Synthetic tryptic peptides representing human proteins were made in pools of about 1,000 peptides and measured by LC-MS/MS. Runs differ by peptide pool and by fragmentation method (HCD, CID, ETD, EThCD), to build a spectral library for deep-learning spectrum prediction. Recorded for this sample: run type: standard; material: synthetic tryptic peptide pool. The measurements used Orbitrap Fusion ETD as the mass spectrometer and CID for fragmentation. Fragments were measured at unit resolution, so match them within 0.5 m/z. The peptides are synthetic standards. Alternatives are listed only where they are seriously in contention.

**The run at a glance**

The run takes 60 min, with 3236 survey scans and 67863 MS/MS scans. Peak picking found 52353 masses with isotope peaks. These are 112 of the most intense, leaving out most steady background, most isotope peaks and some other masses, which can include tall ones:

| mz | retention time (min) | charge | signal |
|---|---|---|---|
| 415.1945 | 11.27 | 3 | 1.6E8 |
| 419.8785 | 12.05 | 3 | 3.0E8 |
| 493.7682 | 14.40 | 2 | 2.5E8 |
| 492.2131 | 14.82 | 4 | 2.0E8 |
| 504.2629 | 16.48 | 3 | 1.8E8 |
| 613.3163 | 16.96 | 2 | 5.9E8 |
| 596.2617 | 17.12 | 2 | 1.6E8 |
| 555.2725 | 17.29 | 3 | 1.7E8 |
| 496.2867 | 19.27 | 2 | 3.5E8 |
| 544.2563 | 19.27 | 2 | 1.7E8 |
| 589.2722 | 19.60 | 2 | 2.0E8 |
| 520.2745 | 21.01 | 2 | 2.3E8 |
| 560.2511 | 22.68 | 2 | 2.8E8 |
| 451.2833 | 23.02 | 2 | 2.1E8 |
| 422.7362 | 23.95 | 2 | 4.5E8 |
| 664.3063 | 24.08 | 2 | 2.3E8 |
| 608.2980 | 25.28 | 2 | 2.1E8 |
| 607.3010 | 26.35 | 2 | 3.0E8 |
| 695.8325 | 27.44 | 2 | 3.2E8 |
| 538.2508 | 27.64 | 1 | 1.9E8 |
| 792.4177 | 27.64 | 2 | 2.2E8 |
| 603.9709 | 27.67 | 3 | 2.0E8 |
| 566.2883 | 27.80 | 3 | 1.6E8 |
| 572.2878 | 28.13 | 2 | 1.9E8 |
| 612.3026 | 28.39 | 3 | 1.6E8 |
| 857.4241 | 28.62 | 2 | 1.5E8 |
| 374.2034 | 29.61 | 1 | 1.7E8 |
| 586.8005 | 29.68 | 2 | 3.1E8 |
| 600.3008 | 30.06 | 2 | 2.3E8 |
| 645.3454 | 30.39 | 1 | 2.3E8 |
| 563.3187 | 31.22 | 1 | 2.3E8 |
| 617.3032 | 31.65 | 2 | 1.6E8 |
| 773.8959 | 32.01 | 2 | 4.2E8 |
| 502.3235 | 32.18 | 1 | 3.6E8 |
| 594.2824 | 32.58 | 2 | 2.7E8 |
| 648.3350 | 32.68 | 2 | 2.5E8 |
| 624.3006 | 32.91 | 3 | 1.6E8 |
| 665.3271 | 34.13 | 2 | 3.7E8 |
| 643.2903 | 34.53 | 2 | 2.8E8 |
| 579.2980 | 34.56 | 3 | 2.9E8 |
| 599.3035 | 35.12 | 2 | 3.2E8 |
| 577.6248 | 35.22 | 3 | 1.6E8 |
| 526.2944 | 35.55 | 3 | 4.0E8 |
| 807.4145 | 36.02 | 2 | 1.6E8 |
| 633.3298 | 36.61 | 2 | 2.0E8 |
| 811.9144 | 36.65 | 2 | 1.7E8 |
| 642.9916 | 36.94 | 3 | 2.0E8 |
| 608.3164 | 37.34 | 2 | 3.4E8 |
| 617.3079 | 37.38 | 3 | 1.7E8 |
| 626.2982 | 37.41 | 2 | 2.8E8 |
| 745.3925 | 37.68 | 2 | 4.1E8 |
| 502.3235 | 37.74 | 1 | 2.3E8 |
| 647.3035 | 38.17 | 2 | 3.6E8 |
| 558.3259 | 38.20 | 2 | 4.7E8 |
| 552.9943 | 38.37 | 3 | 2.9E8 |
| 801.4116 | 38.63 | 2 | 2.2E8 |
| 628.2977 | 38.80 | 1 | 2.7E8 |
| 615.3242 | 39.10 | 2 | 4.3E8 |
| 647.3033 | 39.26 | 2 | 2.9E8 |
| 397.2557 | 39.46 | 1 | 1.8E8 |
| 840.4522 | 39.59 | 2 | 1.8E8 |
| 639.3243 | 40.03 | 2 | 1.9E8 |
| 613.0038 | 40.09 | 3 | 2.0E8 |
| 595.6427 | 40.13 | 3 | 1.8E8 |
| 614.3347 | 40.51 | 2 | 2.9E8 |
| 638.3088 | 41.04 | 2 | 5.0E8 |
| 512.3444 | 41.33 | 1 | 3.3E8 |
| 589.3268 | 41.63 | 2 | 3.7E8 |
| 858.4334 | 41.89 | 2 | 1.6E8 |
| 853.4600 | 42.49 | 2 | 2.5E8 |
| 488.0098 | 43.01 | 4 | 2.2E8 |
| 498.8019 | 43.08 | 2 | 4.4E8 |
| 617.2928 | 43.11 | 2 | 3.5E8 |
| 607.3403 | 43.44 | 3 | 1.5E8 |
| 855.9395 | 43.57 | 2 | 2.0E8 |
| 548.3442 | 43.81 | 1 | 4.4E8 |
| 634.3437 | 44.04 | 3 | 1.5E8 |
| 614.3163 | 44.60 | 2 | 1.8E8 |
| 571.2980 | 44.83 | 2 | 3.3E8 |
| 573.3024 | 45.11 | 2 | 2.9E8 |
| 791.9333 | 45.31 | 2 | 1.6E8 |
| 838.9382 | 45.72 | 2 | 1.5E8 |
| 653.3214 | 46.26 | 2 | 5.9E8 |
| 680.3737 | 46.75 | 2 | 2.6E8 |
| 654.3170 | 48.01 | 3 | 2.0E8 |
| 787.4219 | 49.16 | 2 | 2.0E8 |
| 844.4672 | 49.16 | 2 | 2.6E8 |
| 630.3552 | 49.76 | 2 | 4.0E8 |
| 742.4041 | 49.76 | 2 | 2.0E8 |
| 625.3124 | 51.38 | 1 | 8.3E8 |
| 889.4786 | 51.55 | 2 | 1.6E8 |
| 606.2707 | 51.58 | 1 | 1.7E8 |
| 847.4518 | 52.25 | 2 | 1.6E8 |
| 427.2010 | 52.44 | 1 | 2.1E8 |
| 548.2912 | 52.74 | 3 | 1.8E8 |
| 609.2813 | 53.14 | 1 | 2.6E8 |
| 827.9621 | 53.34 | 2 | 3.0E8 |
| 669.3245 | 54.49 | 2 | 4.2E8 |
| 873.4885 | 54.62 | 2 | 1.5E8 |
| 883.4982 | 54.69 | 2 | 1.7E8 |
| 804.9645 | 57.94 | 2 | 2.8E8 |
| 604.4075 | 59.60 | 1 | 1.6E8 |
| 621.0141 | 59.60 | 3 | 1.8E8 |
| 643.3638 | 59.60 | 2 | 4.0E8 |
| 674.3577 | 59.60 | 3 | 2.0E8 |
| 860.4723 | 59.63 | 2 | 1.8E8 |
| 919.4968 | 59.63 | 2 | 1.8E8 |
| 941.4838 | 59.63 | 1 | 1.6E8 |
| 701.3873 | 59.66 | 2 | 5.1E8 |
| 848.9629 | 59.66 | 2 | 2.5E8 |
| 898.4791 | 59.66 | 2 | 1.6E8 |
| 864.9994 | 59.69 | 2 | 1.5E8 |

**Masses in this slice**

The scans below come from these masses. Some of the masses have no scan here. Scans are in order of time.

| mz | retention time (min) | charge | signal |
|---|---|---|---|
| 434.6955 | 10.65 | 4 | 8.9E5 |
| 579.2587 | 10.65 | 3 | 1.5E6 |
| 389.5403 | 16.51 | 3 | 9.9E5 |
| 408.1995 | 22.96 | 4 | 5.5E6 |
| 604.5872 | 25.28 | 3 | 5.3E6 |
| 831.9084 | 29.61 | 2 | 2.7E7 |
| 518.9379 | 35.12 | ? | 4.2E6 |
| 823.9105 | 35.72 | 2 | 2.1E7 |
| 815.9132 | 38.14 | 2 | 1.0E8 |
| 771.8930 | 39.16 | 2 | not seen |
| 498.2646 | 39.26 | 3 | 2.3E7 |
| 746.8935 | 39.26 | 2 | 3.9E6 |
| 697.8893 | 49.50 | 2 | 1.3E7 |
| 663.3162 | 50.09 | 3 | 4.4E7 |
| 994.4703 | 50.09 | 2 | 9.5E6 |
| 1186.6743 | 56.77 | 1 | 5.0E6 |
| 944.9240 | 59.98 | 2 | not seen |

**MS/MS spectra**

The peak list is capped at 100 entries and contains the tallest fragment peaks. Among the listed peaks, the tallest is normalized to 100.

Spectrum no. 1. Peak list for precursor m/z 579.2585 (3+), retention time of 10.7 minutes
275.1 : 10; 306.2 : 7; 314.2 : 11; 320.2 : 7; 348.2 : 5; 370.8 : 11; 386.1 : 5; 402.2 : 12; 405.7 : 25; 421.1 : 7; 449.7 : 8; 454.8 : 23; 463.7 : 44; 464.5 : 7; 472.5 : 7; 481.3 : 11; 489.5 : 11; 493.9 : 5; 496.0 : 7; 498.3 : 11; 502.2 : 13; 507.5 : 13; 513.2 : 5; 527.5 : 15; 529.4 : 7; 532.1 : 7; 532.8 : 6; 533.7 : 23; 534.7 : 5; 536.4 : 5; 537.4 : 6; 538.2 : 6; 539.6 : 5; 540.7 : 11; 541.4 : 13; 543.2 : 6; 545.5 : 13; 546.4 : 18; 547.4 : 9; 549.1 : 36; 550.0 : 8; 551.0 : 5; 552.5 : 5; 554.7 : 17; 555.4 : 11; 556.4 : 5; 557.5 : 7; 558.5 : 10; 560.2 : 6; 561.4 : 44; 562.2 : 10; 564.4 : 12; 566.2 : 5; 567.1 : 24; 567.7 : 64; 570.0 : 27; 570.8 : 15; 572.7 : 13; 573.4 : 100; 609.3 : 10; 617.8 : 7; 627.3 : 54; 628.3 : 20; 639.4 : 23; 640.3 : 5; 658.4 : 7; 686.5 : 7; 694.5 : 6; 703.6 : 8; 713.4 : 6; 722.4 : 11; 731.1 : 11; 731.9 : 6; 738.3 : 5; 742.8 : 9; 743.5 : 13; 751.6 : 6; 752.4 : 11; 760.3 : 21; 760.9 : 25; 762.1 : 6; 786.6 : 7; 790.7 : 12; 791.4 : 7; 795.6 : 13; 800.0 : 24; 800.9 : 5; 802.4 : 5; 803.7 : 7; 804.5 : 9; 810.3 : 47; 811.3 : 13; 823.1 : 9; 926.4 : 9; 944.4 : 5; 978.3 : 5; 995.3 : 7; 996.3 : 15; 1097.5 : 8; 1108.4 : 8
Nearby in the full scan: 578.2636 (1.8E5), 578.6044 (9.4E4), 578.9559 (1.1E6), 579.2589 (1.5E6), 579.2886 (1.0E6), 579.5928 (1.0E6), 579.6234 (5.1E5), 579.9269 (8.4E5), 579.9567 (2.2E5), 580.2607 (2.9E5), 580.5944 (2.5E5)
Top candidate: HHNIHTGEKPYEC[+57.0215]N
Match confidence: near certain, 99%
Next best: none
Fragment ions: 810.3 is y6 | 405.7 is y6++ | 996.3 is y8 | 1097.5 is y9 | 549.1 is y9++ | 617.8 is y10++ | 800.0 is y13++ | 533.7 is y13+++ | 275.1 is b2 | 502.2 is b4 | 639.4 is b5 | 370.8 is b6++ | 926.4 is b8 | 463.7 is b8++ | 802.4 is b13++ | 454.8 is b8-H2O++ | 567.7 is b10-H2O++ or b10-NH3++ | 573.4 is parent-H2O+++ | 640.3 is b5 isotope | 811.3 is y6 isotope

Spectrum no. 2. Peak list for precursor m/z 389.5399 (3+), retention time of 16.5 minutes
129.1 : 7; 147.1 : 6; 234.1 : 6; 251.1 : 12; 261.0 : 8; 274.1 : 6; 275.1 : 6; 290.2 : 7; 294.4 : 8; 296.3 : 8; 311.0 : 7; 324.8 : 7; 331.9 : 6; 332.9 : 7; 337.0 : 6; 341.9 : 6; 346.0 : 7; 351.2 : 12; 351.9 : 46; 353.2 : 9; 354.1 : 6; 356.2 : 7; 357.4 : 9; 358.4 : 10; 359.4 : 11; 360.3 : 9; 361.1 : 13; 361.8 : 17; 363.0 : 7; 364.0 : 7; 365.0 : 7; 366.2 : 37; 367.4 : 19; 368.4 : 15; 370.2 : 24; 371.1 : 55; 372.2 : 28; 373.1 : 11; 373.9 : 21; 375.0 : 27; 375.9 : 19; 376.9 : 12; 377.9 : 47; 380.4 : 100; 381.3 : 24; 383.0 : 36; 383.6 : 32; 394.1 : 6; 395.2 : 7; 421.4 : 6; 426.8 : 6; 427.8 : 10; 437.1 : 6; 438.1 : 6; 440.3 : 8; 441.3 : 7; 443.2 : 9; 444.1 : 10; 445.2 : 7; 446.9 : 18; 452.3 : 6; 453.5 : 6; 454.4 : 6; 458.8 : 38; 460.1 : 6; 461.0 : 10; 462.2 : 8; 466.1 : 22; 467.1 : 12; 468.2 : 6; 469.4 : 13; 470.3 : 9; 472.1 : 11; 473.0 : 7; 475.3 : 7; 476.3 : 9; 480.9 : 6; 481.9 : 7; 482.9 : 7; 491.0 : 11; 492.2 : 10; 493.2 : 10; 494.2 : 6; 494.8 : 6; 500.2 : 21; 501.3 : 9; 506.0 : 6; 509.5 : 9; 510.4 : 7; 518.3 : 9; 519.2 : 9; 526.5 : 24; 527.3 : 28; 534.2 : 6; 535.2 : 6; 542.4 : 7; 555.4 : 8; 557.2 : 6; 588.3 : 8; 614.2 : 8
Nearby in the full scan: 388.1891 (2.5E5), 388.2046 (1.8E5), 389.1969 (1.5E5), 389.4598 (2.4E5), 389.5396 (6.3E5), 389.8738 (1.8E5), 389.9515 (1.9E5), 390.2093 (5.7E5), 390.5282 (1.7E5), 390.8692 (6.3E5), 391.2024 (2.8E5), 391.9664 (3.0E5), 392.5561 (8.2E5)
Top candidate: no reliable match

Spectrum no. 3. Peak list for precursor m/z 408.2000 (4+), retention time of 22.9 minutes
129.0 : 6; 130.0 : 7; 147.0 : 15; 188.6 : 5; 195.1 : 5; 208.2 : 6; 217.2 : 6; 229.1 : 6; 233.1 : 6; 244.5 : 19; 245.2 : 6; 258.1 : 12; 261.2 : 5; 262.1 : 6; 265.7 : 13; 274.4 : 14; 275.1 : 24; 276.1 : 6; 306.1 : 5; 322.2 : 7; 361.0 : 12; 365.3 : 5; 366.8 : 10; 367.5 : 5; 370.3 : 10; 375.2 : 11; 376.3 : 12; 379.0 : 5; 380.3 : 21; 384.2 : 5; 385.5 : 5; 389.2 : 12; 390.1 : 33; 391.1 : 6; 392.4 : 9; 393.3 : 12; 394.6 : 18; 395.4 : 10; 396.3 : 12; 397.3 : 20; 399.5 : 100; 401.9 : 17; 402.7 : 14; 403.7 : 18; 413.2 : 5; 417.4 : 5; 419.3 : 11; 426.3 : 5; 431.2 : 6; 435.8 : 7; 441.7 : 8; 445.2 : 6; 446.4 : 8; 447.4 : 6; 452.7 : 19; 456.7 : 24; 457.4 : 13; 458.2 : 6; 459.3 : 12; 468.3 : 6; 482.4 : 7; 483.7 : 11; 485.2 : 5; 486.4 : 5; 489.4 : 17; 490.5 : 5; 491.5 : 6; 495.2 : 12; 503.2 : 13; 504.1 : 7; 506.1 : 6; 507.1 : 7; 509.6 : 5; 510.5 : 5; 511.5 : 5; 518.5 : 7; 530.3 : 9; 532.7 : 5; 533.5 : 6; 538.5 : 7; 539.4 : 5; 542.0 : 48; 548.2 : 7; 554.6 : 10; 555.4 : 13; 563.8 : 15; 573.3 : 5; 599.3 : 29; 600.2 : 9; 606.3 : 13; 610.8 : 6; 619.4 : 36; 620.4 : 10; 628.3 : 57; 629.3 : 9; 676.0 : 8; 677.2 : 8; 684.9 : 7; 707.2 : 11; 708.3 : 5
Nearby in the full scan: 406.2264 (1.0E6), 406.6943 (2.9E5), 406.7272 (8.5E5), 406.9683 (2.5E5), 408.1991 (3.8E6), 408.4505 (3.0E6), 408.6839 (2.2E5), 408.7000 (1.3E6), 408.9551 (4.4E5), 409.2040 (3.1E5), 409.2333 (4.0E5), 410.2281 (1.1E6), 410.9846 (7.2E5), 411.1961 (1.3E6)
Top candidate: HHTGDFRFQEIDK
Match confidence: near certain, 99%
Next best: none
Fragment ions: 147.0 is y1 | 262.1 is y2 | 375.2 is y3 | 390.1 is y6++ | 542.0 is y8++ | 599.3 is y9++ | 275.1 is b2 | 548.2 is b5 | 563.8 is b9++ | 530.3 is b5-H2O | 376.3 is b3 or b9+++

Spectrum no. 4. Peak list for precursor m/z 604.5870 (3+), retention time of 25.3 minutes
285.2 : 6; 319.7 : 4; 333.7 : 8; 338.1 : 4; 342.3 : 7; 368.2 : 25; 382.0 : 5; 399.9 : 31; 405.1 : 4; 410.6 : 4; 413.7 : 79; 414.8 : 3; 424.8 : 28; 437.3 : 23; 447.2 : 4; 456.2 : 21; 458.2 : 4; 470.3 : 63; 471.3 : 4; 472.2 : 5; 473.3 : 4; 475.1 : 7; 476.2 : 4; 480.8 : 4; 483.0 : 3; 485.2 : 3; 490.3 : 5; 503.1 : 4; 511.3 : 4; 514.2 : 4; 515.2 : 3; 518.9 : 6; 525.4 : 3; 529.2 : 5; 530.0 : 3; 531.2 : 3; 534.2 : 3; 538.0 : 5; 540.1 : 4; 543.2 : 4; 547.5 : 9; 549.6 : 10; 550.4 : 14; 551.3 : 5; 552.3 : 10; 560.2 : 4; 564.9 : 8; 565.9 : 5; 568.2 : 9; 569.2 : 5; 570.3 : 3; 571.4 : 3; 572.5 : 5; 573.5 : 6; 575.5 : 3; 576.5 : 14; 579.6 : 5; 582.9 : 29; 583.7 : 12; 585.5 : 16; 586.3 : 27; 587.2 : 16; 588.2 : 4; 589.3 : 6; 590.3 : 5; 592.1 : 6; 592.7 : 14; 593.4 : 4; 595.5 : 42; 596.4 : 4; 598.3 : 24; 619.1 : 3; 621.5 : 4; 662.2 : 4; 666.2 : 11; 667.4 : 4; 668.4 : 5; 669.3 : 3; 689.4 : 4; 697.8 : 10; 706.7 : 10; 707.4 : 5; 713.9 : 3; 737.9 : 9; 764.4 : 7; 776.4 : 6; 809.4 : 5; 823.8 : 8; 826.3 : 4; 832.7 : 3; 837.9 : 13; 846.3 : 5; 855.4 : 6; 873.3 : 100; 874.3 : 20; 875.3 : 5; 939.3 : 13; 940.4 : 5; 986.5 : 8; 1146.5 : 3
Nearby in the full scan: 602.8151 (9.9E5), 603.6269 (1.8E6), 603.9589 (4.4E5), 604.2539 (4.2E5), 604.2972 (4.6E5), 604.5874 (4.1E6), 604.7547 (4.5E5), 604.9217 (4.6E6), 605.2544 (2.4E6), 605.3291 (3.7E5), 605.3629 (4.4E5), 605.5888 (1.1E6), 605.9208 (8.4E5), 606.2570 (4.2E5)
Top candidate: HFDEHC[+57.0215]LPSTIHGDM[+15.9949]
Match confidence: near certain, 99%
Next best: none
Fragment ions: 338.1 is y3 | 475.1 is y4 | 689.4 is y6 | 873.3 is y8 | 437.3 is y8++ | 986.5 is y9 | 1146.5 is y10 | 706.7 is y12++ | 837.9 is y14++ | 285.2 is b2 | 399.9 is b3 | 529.2 is b4 | 666.2 is b5 | 333.7 is b5++ | 826.3 is b6 | 413.7 is b6++ | 939.3 is b7 | 470.3 is b7++ | 737.9 is b12++ | 823.8 is b14++ | 549.6 is b14+++ | 697.8 is y12-H2O++ | 667.4 is b5 isotope | 874.3 is y8 isotope | 940.4 is b7 isotope

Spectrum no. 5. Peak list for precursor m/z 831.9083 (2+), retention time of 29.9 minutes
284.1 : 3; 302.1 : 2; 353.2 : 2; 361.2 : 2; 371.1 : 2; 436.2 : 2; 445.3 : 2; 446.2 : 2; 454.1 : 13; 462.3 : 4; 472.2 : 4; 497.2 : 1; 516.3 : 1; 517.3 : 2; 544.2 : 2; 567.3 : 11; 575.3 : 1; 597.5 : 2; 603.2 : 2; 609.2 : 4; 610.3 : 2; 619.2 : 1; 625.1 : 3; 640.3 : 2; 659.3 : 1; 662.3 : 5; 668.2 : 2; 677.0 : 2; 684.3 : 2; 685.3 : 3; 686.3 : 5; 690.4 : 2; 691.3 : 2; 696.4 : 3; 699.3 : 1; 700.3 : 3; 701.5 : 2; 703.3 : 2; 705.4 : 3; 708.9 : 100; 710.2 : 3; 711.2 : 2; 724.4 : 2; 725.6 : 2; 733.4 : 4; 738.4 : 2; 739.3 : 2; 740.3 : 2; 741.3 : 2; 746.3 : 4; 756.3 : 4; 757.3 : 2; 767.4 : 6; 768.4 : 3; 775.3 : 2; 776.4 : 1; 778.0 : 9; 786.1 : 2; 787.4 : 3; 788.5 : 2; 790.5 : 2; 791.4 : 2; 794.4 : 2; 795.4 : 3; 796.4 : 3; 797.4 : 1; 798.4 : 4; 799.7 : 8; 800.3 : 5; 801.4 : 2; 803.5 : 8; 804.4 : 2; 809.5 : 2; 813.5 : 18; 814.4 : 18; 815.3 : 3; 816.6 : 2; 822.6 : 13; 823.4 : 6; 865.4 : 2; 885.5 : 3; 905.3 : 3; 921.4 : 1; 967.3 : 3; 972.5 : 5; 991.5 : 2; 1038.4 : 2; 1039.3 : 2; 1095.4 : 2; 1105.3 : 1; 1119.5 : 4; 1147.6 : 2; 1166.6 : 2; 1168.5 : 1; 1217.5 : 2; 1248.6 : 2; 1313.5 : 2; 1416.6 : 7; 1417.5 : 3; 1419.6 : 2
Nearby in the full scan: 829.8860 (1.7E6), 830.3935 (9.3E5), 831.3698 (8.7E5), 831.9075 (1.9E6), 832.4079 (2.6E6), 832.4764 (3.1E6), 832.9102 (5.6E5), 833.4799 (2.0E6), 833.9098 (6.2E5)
Top candidate: M[+15.9949]VPAEM[+15.9949]SSPALAAVEK
Match confidence: near certain, 99%
Next best: none
Fragment ions: 517.3 is y5 | 798.4 is y8 | 885.5 is y9 | 972.5 is y10 | 1119.5 is y11 | 1248.6 is y12 | 1416.6 is y14 | 708.9 is y14++ | 684.3 is y7-NH3 | 822.6 is parent-H2O++ | 1417.5 is y14 isotope

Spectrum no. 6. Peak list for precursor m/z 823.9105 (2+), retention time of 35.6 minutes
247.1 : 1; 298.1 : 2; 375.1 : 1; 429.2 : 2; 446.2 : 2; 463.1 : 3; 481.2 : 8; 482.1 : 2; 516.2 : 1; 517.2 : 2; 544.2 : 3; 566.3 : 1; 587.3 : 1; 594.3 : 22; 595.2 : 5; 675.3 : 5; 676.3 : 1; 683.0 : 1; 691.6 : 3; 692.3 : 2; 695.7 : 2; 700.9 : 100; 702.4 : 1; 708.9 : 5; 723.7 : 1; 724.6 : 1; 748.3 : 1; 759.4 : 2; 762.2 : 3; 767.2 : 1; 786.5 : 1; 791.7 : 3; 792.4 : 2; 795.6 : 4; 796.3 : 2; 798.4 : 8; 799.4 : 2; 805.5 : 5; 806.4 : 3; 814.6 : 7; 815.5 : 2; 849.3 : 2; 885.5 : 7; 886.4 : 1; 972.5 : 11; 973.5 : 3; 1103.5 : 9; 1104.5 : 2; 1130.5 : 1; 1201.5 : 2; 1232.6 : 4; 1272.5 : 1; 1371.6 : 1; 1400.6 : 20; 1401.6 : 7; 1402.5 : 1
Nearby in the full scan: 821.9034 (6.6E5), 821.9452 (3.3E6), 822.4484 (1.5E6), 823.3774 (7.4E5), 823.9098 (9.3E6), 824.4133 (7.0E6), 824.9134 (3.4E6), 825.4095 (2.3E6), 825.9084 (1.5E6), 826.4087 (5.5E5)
Compared with scan 5, this peptide measures about 16.00 Da lighter. The peaks in common include that scan's y5, y8, y9 and y10. Shifted by that mass, divided by the ion's charge: that scan's y11 to 1103.5, y12 to 1232.6, y14 to 1400.6, y14++ to 700.9.
Top candidate: M[+15.9949]VPAEMSSPALAAVEK
Match confidence: near certain, 99%
Next best: none
Fragment ions: 375.1 is y3 | 446.2 is y4 | 517.2 is y5 | 798.4 is y8 | 885.5 is y9 | 972.5 is y10 | 1103.5 is y11 | 1232.6 is y12 | 1400.6 is y14 | 700.9 is y14++ | 544.2 is b5 | 675.3 is b6 | 762.2 is b7 | 849.3 is b8 | 1201.5 is b12 | 1371.6 is b14 | 676.3 is b6 isotope | 799.4 is y8 isotope | 886.4 is y9 isotope | 973.5 is y10 isotope | 1104.5 is y11 isotope | 1401.6 is y14 isotope

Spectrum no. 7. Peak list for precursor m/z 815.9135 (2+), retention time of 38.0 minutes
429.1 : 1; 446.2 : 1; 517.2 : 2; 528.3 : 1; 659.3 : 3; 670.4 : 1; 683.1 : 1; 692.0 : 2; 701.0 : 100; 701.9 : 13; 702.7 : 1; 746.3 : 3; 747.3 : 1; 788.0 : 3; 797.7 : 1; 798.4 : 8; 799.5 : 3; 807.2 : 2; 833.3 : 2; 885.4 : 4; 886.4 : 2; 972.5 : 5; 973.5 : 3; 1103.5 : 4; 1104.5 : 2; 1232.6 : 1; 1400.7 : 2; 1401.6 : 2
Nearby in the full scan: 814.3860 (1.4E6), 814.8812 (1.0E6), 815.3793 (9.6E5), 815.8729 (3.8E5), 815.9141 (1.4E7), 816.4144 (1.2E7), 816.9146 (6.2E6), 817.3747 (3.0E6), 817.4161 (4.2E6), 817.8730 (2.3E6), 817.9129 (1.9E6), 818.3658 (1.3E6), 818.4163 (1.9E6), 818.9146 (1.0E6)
Against scan 6, the neutral mass is about 15.99 Da lighter. Recurring here: scan 6's y4, y5, y8, y9, y10, y11 and y14++. Shifted by that mass: scan 6's b6 to 659.3, b7 to 746.3, b8 to 833.3.
Top candidate: MVPAEMSSPALAAVEK
Match confidence: near certain, 99%
Next best: none
Fragment ions: 446.2 is y4 | 517.2 is y5 | 798.4 is y8 | 885.4 is y9 | 972.5 is y10 | 1103.5 is y11 | 701.0 is y14++ | 659.3 is b6 | 746.3 is b7 | 833.3 is b8 | 692.0 is y14-H2O++ | 747.3 is b7 isotope | 799.5 is y8 isotope | 886.4 is y9 isotope | 1104.5 is y11 isotope

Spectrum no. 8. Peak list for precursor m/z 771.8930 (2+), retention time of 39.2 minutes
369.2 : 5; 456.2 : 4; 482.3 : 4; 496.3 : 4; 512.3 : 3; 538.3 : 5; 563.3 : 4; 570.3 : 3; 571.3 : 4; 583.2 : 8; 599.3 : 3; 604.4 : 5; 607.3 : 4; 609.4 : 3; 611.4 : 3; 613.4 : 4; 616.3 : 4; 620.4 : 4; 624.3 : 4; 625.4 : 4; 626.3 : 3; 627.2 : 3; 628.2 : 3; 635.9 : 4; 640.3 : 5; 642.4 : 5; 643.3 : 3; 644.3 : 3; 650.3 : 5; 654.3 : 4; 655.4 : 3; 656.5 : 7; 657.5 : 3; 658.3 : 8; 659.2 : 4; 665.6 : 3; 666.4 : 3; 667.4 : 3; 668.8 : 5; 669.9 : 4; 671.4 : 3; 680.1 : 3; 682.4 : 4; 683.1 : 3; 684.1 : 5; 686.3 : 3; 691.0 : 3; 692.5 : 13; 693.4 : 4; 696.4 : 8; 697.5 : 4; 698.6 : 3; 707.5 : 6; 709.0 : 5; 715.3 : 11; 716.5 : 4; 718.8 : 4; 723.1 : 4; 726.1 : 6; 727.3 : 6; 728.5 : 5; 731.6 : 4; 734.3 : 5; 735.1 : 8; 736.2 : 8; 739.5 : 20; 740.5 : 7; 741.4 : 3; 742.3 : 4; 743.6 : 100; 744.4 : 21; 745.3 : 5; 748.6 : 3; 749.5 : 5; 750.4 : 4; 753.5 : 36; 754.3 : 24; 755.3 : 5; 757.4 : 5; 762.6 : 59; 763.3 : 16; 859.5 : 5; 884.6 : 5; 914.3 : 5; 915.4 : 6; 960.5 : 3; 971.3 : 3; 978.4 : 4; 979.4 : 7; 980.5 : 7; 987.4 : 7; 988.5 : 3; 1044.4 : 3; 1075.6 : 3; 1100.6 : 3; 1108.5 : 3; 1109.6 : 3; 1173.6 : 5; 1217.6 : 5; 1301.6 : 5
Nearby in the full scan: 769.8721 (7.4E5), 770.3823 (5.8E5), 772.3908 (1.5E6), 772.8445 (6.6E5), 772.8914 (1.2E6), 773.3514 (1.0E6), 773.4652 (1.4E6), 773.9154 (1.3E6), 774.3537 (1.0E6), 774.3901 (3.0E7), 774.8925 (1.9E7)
Top candidate: LQSNIQYITRFC[+57.0215]
Match confidence: near certain, 99%
Next best: none
Fragment ions: 482.3 is y3 | 583.2 is y4 | 696.4 is y5 | 859.5 is y6 | 987.4 is y7 | 1100.6 is y8 | 1301.6 is y10 | 715.3 is y11++ | 960.5 is b8 | 1217.6 is b10 | 538.3 is b5-H2O | 666.4 is b6-H2O | 667.4 is b6-NH3 | 762.6 is parent-H2O++ | 697.5 is y5 isotope | 988.5 is y7 isotope

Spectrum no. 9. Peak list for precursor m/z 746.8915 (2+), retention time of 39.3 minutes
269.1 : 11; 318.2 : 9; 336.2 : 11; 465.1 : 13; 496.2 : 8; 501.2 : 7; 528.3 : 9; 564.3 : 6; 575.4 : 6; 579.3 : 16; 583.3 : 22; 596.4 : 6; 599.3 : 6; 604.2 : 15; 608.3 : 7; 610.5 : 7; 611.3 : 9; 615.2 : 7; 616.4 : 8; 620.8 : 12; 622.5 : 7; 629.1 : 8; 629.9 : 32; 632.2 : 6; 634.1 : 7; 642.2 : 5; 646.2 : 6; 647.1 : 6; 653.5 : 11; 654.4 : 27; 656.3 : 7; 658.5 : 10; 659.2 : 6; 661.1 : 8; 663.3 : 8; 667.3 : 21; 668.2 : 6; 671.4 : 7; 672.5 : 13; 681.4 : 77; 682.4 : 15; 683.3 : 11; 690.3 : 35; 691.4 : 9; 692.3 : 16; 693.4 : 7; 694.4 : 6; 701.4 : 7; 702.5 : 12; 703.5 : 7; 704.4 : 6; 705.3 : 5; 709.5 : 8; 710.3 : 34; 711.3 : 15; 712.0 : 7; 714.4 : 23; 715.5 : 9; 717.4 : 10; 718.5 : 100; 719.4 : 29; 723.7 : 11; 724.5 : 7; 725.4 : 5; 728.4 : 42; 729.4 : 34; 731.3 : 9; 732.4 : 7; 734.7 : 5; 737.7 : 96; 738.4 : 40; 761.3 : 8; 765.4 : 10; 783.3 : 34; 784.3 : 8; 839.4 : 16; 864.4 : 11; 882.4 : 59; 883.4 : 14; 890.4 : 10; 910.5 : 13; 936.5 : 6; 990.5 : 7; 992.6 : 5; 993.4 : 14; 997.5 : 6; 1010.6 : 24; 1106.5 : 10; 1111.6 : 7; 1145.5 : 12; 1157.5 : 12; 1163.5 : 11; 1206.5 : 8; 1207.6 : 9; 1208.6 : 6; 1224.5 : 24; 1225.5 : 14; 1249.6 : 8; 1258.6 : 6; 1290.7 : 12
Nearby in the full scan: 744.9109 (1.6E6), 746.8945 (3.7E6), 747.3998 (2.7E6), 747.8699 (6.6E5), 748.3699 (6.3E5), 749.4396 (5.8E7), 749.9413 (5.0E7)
Top candidate: AYTFKVEASNLHL
Match confidence: near certain, 99%
Next best: none
Fragment ions: 269.1 is y2 | 496.2 is y4 | 583.3 is y5 | 654.4 is y6 | 783.3 is y7 | 882.4 is y8 | 1010.6 is y9 | 1157.5 is y10 | 579.3 is y10++ | 1258.6 is y11 | 629.9 is y11++ | 336.2 is b3 | 611.3 is b5 | 710.3 is b6 | 839.4 is b7 | 910.5 is b8 | 997.5 is b9 | 1111.6 is b10 | 1224.5 is b11 | 681.4 is b12++ | 864.4 is y8-H2O | 992.6 is y9-H2O | 993.4 is y9-NH3 | 318.2 is b3-H2O | 465.1 is b4-H2O | 692.3 is b6-H2O | 1206.5 is b11-H2O | 1207.6 is b11-NH3 | 737.7 is parent-H2O++ | 711.3 is b6 isotope | 784.3 is y7 isotope | 883.4 is y8 isotope | 1208.6 is b11-NH3 isotope | 1225.5 is b11 isotope

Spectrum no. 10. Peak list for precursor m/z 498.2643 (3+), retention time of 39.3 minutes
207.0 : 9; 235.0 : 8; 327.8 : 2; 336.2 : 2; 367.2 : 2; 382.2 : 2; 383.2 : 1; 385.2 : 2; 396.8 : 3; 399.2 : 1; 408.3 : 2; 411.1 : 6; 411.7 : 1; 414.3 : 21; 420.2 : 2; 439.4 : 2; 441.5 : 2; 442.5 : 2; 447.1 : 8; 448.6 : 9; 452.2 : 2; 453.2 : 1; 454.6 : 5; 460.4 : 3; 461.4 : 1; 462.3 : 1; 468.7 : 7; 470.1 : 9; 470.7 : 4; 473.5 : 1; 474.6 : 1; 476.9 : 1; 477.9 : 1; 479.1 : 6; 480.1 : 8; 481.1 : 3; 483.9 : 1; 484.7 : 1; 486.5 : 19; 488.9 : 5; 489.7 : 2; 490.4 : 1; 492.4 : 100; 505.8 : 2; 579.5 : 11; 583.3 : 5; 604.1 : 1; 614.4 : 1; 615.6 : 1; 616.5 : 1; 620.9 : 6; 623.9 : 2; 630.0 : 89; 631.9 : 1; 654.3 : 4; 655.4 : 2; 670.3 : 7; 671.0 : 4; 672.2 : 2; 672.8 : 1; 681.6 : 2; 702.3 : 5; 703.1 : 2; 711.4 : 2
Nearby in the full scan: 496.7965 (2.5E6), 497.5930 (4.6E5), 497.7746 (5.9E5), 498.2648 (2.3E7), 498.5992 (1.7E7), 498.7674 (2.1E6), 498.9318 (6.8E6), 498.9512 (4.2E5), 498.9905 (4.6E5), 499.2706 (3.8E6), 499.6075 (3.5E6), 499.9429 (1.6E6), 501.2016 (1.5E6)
The same neutral mass as scan 9, at another charge and at about the same time. The peaks in common include scan 9's y5, y6, y10++ and y11++.
Top candidate: AYTFKVEASNLHL
Match confidence: near certain, 99%
Next best: none
Fragment ions: 583.3 is y5 | 654.3 is y6 | 327.8 is y6++ | 579.5 is y10++ | 630.0 is y11++ | 235.0 is b2 | 207.0 is a2 | 447.1 is b8-H2O++ or b8-NH3++ | 492.4 is parent-H2O+++

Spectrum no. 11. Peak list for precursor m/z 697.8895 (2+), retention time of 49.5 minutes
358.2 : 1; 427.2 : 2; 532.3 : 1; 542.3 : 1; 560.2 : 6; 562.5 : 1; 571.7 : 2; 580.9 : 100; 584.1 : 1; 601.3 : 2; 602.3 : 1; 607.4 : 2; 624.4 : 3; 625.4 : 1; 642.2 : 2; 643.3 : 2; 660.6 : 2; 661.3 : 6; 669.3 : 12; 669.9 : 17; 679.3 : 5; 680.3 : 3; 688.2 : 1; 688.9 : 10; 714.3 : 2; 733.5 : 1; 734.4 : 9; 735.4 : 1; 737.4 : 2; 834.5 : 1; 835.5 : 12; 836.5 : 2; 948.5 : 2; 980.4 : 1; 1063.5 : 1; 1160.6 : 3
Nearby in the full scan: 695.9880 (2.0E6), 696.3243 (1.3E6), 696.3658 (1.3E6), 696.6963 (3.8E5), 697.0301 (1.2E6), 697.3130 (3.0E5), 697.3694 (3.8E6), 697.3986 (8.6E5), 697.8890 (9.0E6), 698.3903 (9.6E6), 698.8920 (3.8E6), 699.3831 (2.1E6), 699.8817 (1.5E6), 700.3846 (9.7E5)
Top candidate: FSPDITPIILAAH
Match confidence: near certain, 99%
Next best: none
Fragment ions: 734.4 is y7 | 835.5 is y8 | 1160.6 is y11 | 580.9 is y11++ | 624.4 is y12++ | 560.2 is b5 | 661.3 is b6 | 688.9 is parent-H2O++ | 735.4 is y7 isotope | 836.5 is y8 isotope

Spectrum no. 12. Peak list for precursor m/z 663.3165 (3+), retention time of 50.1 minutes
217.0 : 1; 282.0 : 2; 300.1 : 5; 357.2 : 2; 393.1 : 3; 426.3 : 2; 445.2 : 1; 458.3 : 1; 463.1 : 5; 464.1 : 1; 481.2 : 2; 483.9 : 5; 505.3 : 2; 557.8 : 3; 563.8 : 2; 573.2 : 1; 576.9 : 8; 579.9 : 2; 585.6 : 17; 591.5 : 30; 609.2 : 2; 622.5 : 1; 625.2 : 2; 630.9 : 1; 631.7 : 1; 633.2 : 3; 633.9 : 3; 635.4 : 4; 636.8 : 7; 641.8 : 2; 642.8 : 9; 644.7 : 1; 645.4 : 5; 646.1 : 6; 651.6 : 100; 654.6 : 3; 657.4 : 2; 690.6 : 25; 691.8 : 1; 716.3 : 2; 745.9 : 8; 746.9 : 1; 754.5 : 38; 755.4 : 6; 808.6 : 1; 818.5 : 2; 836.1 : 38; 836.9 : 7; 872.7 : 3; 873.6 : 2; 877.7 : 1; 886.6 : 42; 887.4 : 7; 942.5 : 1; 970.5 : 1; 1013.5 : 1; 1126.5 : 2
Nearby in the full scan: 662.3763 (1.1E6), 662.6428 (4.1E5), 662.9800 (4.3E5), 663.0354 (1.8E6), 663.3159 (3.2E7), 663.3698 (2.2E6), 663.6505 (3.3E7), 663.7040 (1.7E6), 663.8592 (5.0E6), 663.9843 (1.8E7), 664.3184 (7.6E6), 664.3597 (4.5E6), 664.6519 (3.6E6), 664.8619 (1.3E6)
Top candidate: DTTYQNLWDAFKAVC[+57.0215]R
Match confidence: near certain, 99%
Next best: none
Fragment ions: 483.9 is y8++ | 576.9 is y9++ | 690.6 is y11++ | 754.5 is y12++ | 836.1 is y13++ | 557.8 is y13+++ | 886.6 is y14++ | 591.5 is y14+++ | 609.2 is b5 | 585.6 is y14-H2O+++ | 300.1 is b3-H2O | 463.1 is b4-H2O | 464.1 is b4-H2O isotope

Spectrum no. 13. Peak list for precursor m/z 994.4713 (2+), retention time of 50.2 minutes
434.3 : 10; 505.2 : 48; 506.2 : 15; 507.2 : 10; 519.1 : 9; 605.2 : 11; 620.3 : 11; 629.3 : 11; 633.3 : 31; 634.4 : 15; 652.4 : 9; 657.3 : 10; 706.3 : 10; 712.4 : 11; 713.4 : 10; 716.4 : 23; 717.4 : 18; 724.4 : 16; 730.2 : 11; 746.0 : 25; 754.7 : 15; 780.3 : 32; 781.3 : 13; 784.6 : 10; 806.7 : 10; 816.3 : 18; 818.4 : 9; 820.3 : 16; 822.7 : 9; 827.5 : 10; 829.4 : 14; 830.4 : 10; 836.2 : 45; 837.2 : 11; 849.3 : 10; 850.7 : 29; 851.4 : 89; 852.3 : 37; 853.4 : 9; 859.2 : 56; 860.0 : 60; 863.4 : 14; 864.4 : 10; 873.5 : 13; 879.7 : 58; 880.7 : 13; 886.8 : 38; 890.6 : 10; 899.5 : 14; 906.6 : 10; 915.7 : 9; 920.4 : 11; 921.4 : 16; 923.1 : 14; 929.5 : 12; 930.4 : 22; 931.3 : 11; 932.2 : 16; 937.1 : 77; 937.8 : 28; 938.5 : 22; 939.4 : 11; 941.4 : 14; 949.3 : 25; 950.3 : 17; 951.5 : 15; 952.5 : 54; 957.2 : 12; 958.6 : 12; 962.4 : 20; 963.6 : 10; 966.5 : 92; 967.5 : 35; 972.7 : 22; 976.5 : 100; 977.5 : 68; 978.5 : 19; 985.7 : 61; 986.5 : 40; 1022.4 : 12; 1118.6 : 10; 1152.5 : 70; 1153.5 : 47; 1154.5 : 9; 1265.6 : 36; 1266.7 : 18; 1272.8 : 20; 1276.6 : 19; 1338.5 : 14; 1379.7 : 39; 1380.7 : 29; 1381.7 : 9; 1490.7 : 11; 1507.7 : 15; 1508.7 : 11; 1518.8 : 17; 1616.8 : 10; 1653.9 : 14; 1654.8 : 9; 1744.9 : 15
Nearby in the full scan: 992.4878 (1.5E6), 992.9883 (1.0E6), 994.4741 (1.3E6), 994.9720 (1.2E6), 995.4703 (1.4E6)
Top candidate: DTTYQNLWDAFKAVC[+57.0215]R
Match confidence: near certain, 99%
Next best: none
Fragment ions: 434.3 is y3 | 505.2 is y4 | 633.3 is y5 | 780.3 is y6 | 851.4 is y7 | 966.5 is y8 | 1152.5 is y9 | 1265.6 is y10 | 1379.7 is y11 | 1507.7 is y12 | 886.8 is y14++ | 937.1 is y15++ | 1022.4 is b8 | 1653.9 is b14 | 1490.7 is y12-NH3 | 706.3 is b6-NH3 | 818.4 is b7-H2O | 1338.5 is b11-NH3 | 836.2 is b7 or y13++ | 985.7 is parent-H2O++ | 506.2 is y4 isotope | 634.4 is y5 isotope | 781.3 is y6 isotope | 852.3 is y7 isotope | 967.5 is y8 isotope | 1153.5 is y9 isotope | 1266.7 is y10 isotope | 1380.7 is y11 isotope | 1508.7 is y12 isotope | 1654.8 is b14 isotope

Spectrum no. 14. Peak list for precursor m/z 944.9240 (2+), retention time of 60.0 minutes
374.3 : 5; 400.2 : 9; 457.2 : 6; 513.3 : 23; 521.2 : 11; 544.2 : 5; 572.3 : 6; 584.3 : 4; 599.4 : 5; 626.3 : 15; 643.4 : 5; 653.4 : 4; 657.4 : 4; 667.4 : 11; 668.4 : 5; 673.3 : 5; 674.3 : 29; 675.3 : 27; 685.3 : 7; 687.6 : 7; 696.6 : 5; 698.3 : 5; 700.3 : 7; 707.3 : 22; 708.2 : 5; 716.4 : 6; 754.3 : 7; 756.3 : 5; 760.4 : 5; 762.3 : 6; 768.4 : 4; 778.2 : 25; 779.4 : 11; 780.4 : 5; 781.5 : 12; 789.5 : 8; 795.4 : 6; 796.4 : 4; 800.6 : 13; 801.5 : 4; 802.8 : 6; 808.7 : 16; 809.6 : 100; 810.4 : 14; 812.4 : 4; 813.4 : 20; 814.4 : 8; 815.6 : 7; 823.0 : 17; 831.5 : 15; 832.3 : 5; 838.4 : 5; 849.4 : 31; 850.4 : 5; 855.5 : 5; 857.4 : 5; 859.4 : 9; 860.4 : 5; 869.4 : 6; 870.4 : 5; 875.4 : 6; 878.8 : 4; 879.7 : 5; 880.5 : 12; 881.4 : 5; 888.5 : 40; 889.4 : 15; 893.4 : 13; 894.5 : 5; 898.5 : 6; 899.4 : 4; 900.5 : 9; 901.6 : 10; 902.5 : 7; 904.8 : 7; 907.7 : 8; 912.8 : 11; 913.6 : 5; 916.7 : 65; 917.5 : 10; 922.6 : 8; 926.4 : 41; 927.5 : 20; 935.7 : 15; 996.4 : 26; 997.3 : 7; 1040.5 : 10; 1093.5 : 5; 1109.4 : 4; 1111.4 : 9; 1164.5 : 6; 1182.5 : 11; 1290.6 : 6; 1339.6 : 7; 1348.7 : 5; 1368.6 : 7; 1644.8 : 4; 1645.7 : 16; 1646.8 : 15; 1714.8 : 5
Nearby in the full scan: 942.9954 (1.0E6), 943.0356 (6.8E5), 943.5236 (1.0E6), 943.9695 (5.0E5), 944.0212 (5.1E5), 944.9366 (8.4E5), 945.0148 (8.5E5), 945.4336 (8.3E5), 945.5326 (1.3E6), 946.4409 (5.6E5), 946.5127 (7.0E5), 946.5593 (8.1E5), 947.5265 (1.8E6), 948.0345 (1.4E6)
Top candidate: SDSFLDDIFAAWM[+15.9949]AQR
Match confidence: very likely, 90%
Next best: none
Fragment ions: 374.3 is y3 | 521.2 is y4 | 707.3 is y5 | 778.2 is y6 | 849.4 is y7 | 996.4 is y8 | 1339.6 is y11 | 800.6 is y13++ | 901.6 is y15++ | 893.4 is b8 | 1040.5 is b9 | 1111.4 is b10 | 1182.5 is b11 | 1368.6 is b12 | 1714.8 is b15 | 760.4 is y6-H2O | 762.3 is b7-H2O | 875.4 is b8-H2O | 1093.5 is b10-H2O | 1164.5 is b11-H2O | 708.2 is y5 isotope | 779.4 is y6 isotope | 850.4 is y7 isotope | 894.5 is b8 isotope | 997.3 is y8 isotope

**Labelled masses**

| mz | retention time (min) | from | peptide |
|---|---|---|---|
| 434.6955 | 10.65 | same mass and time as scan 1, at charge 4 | HHNIHTGEKPYEC[+57.0215]N |
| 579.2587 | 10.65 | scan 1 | HHNIHTGEKPYEC[+57.0215]N |
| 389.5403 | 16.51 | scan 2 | no label |
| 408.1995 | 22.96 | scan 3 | HHTGDFRFQEIDK |
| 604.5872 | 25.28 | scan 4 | HFDEHC[+57.0215]LPSTIHGDM[+15.9949] |
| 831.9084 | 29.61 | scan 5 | M[+15.9949]VPAEM[+15.9949]SSPALAAVEK |
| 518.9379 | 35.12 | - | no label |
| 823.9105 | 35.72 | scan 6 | M[+15.9949]VPAEMSSPALAAVEK |
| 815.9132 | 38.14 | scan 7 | MVPAEMSSPALAAVEK |
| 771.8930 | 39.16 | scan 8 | LQSNIQYITRFC[+57.0215] |
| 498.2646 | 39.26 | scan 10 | AYTFKVEASNLHL |
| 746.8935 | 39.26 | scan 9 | AYTFKVEASNLHL |
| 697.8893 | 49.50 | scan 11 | FSPDITPIILAAH |
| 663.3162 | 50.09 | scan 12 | DTTYQNLWDAFKAVC[+57.0215]R |
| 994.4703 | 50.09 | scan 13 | DTTYQNLWDAFKAVC[+57.0215]R |
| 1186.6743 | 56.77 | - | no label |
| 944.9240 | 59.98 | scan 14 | SDSFLDDIFAAWM[+15.9949]AQR |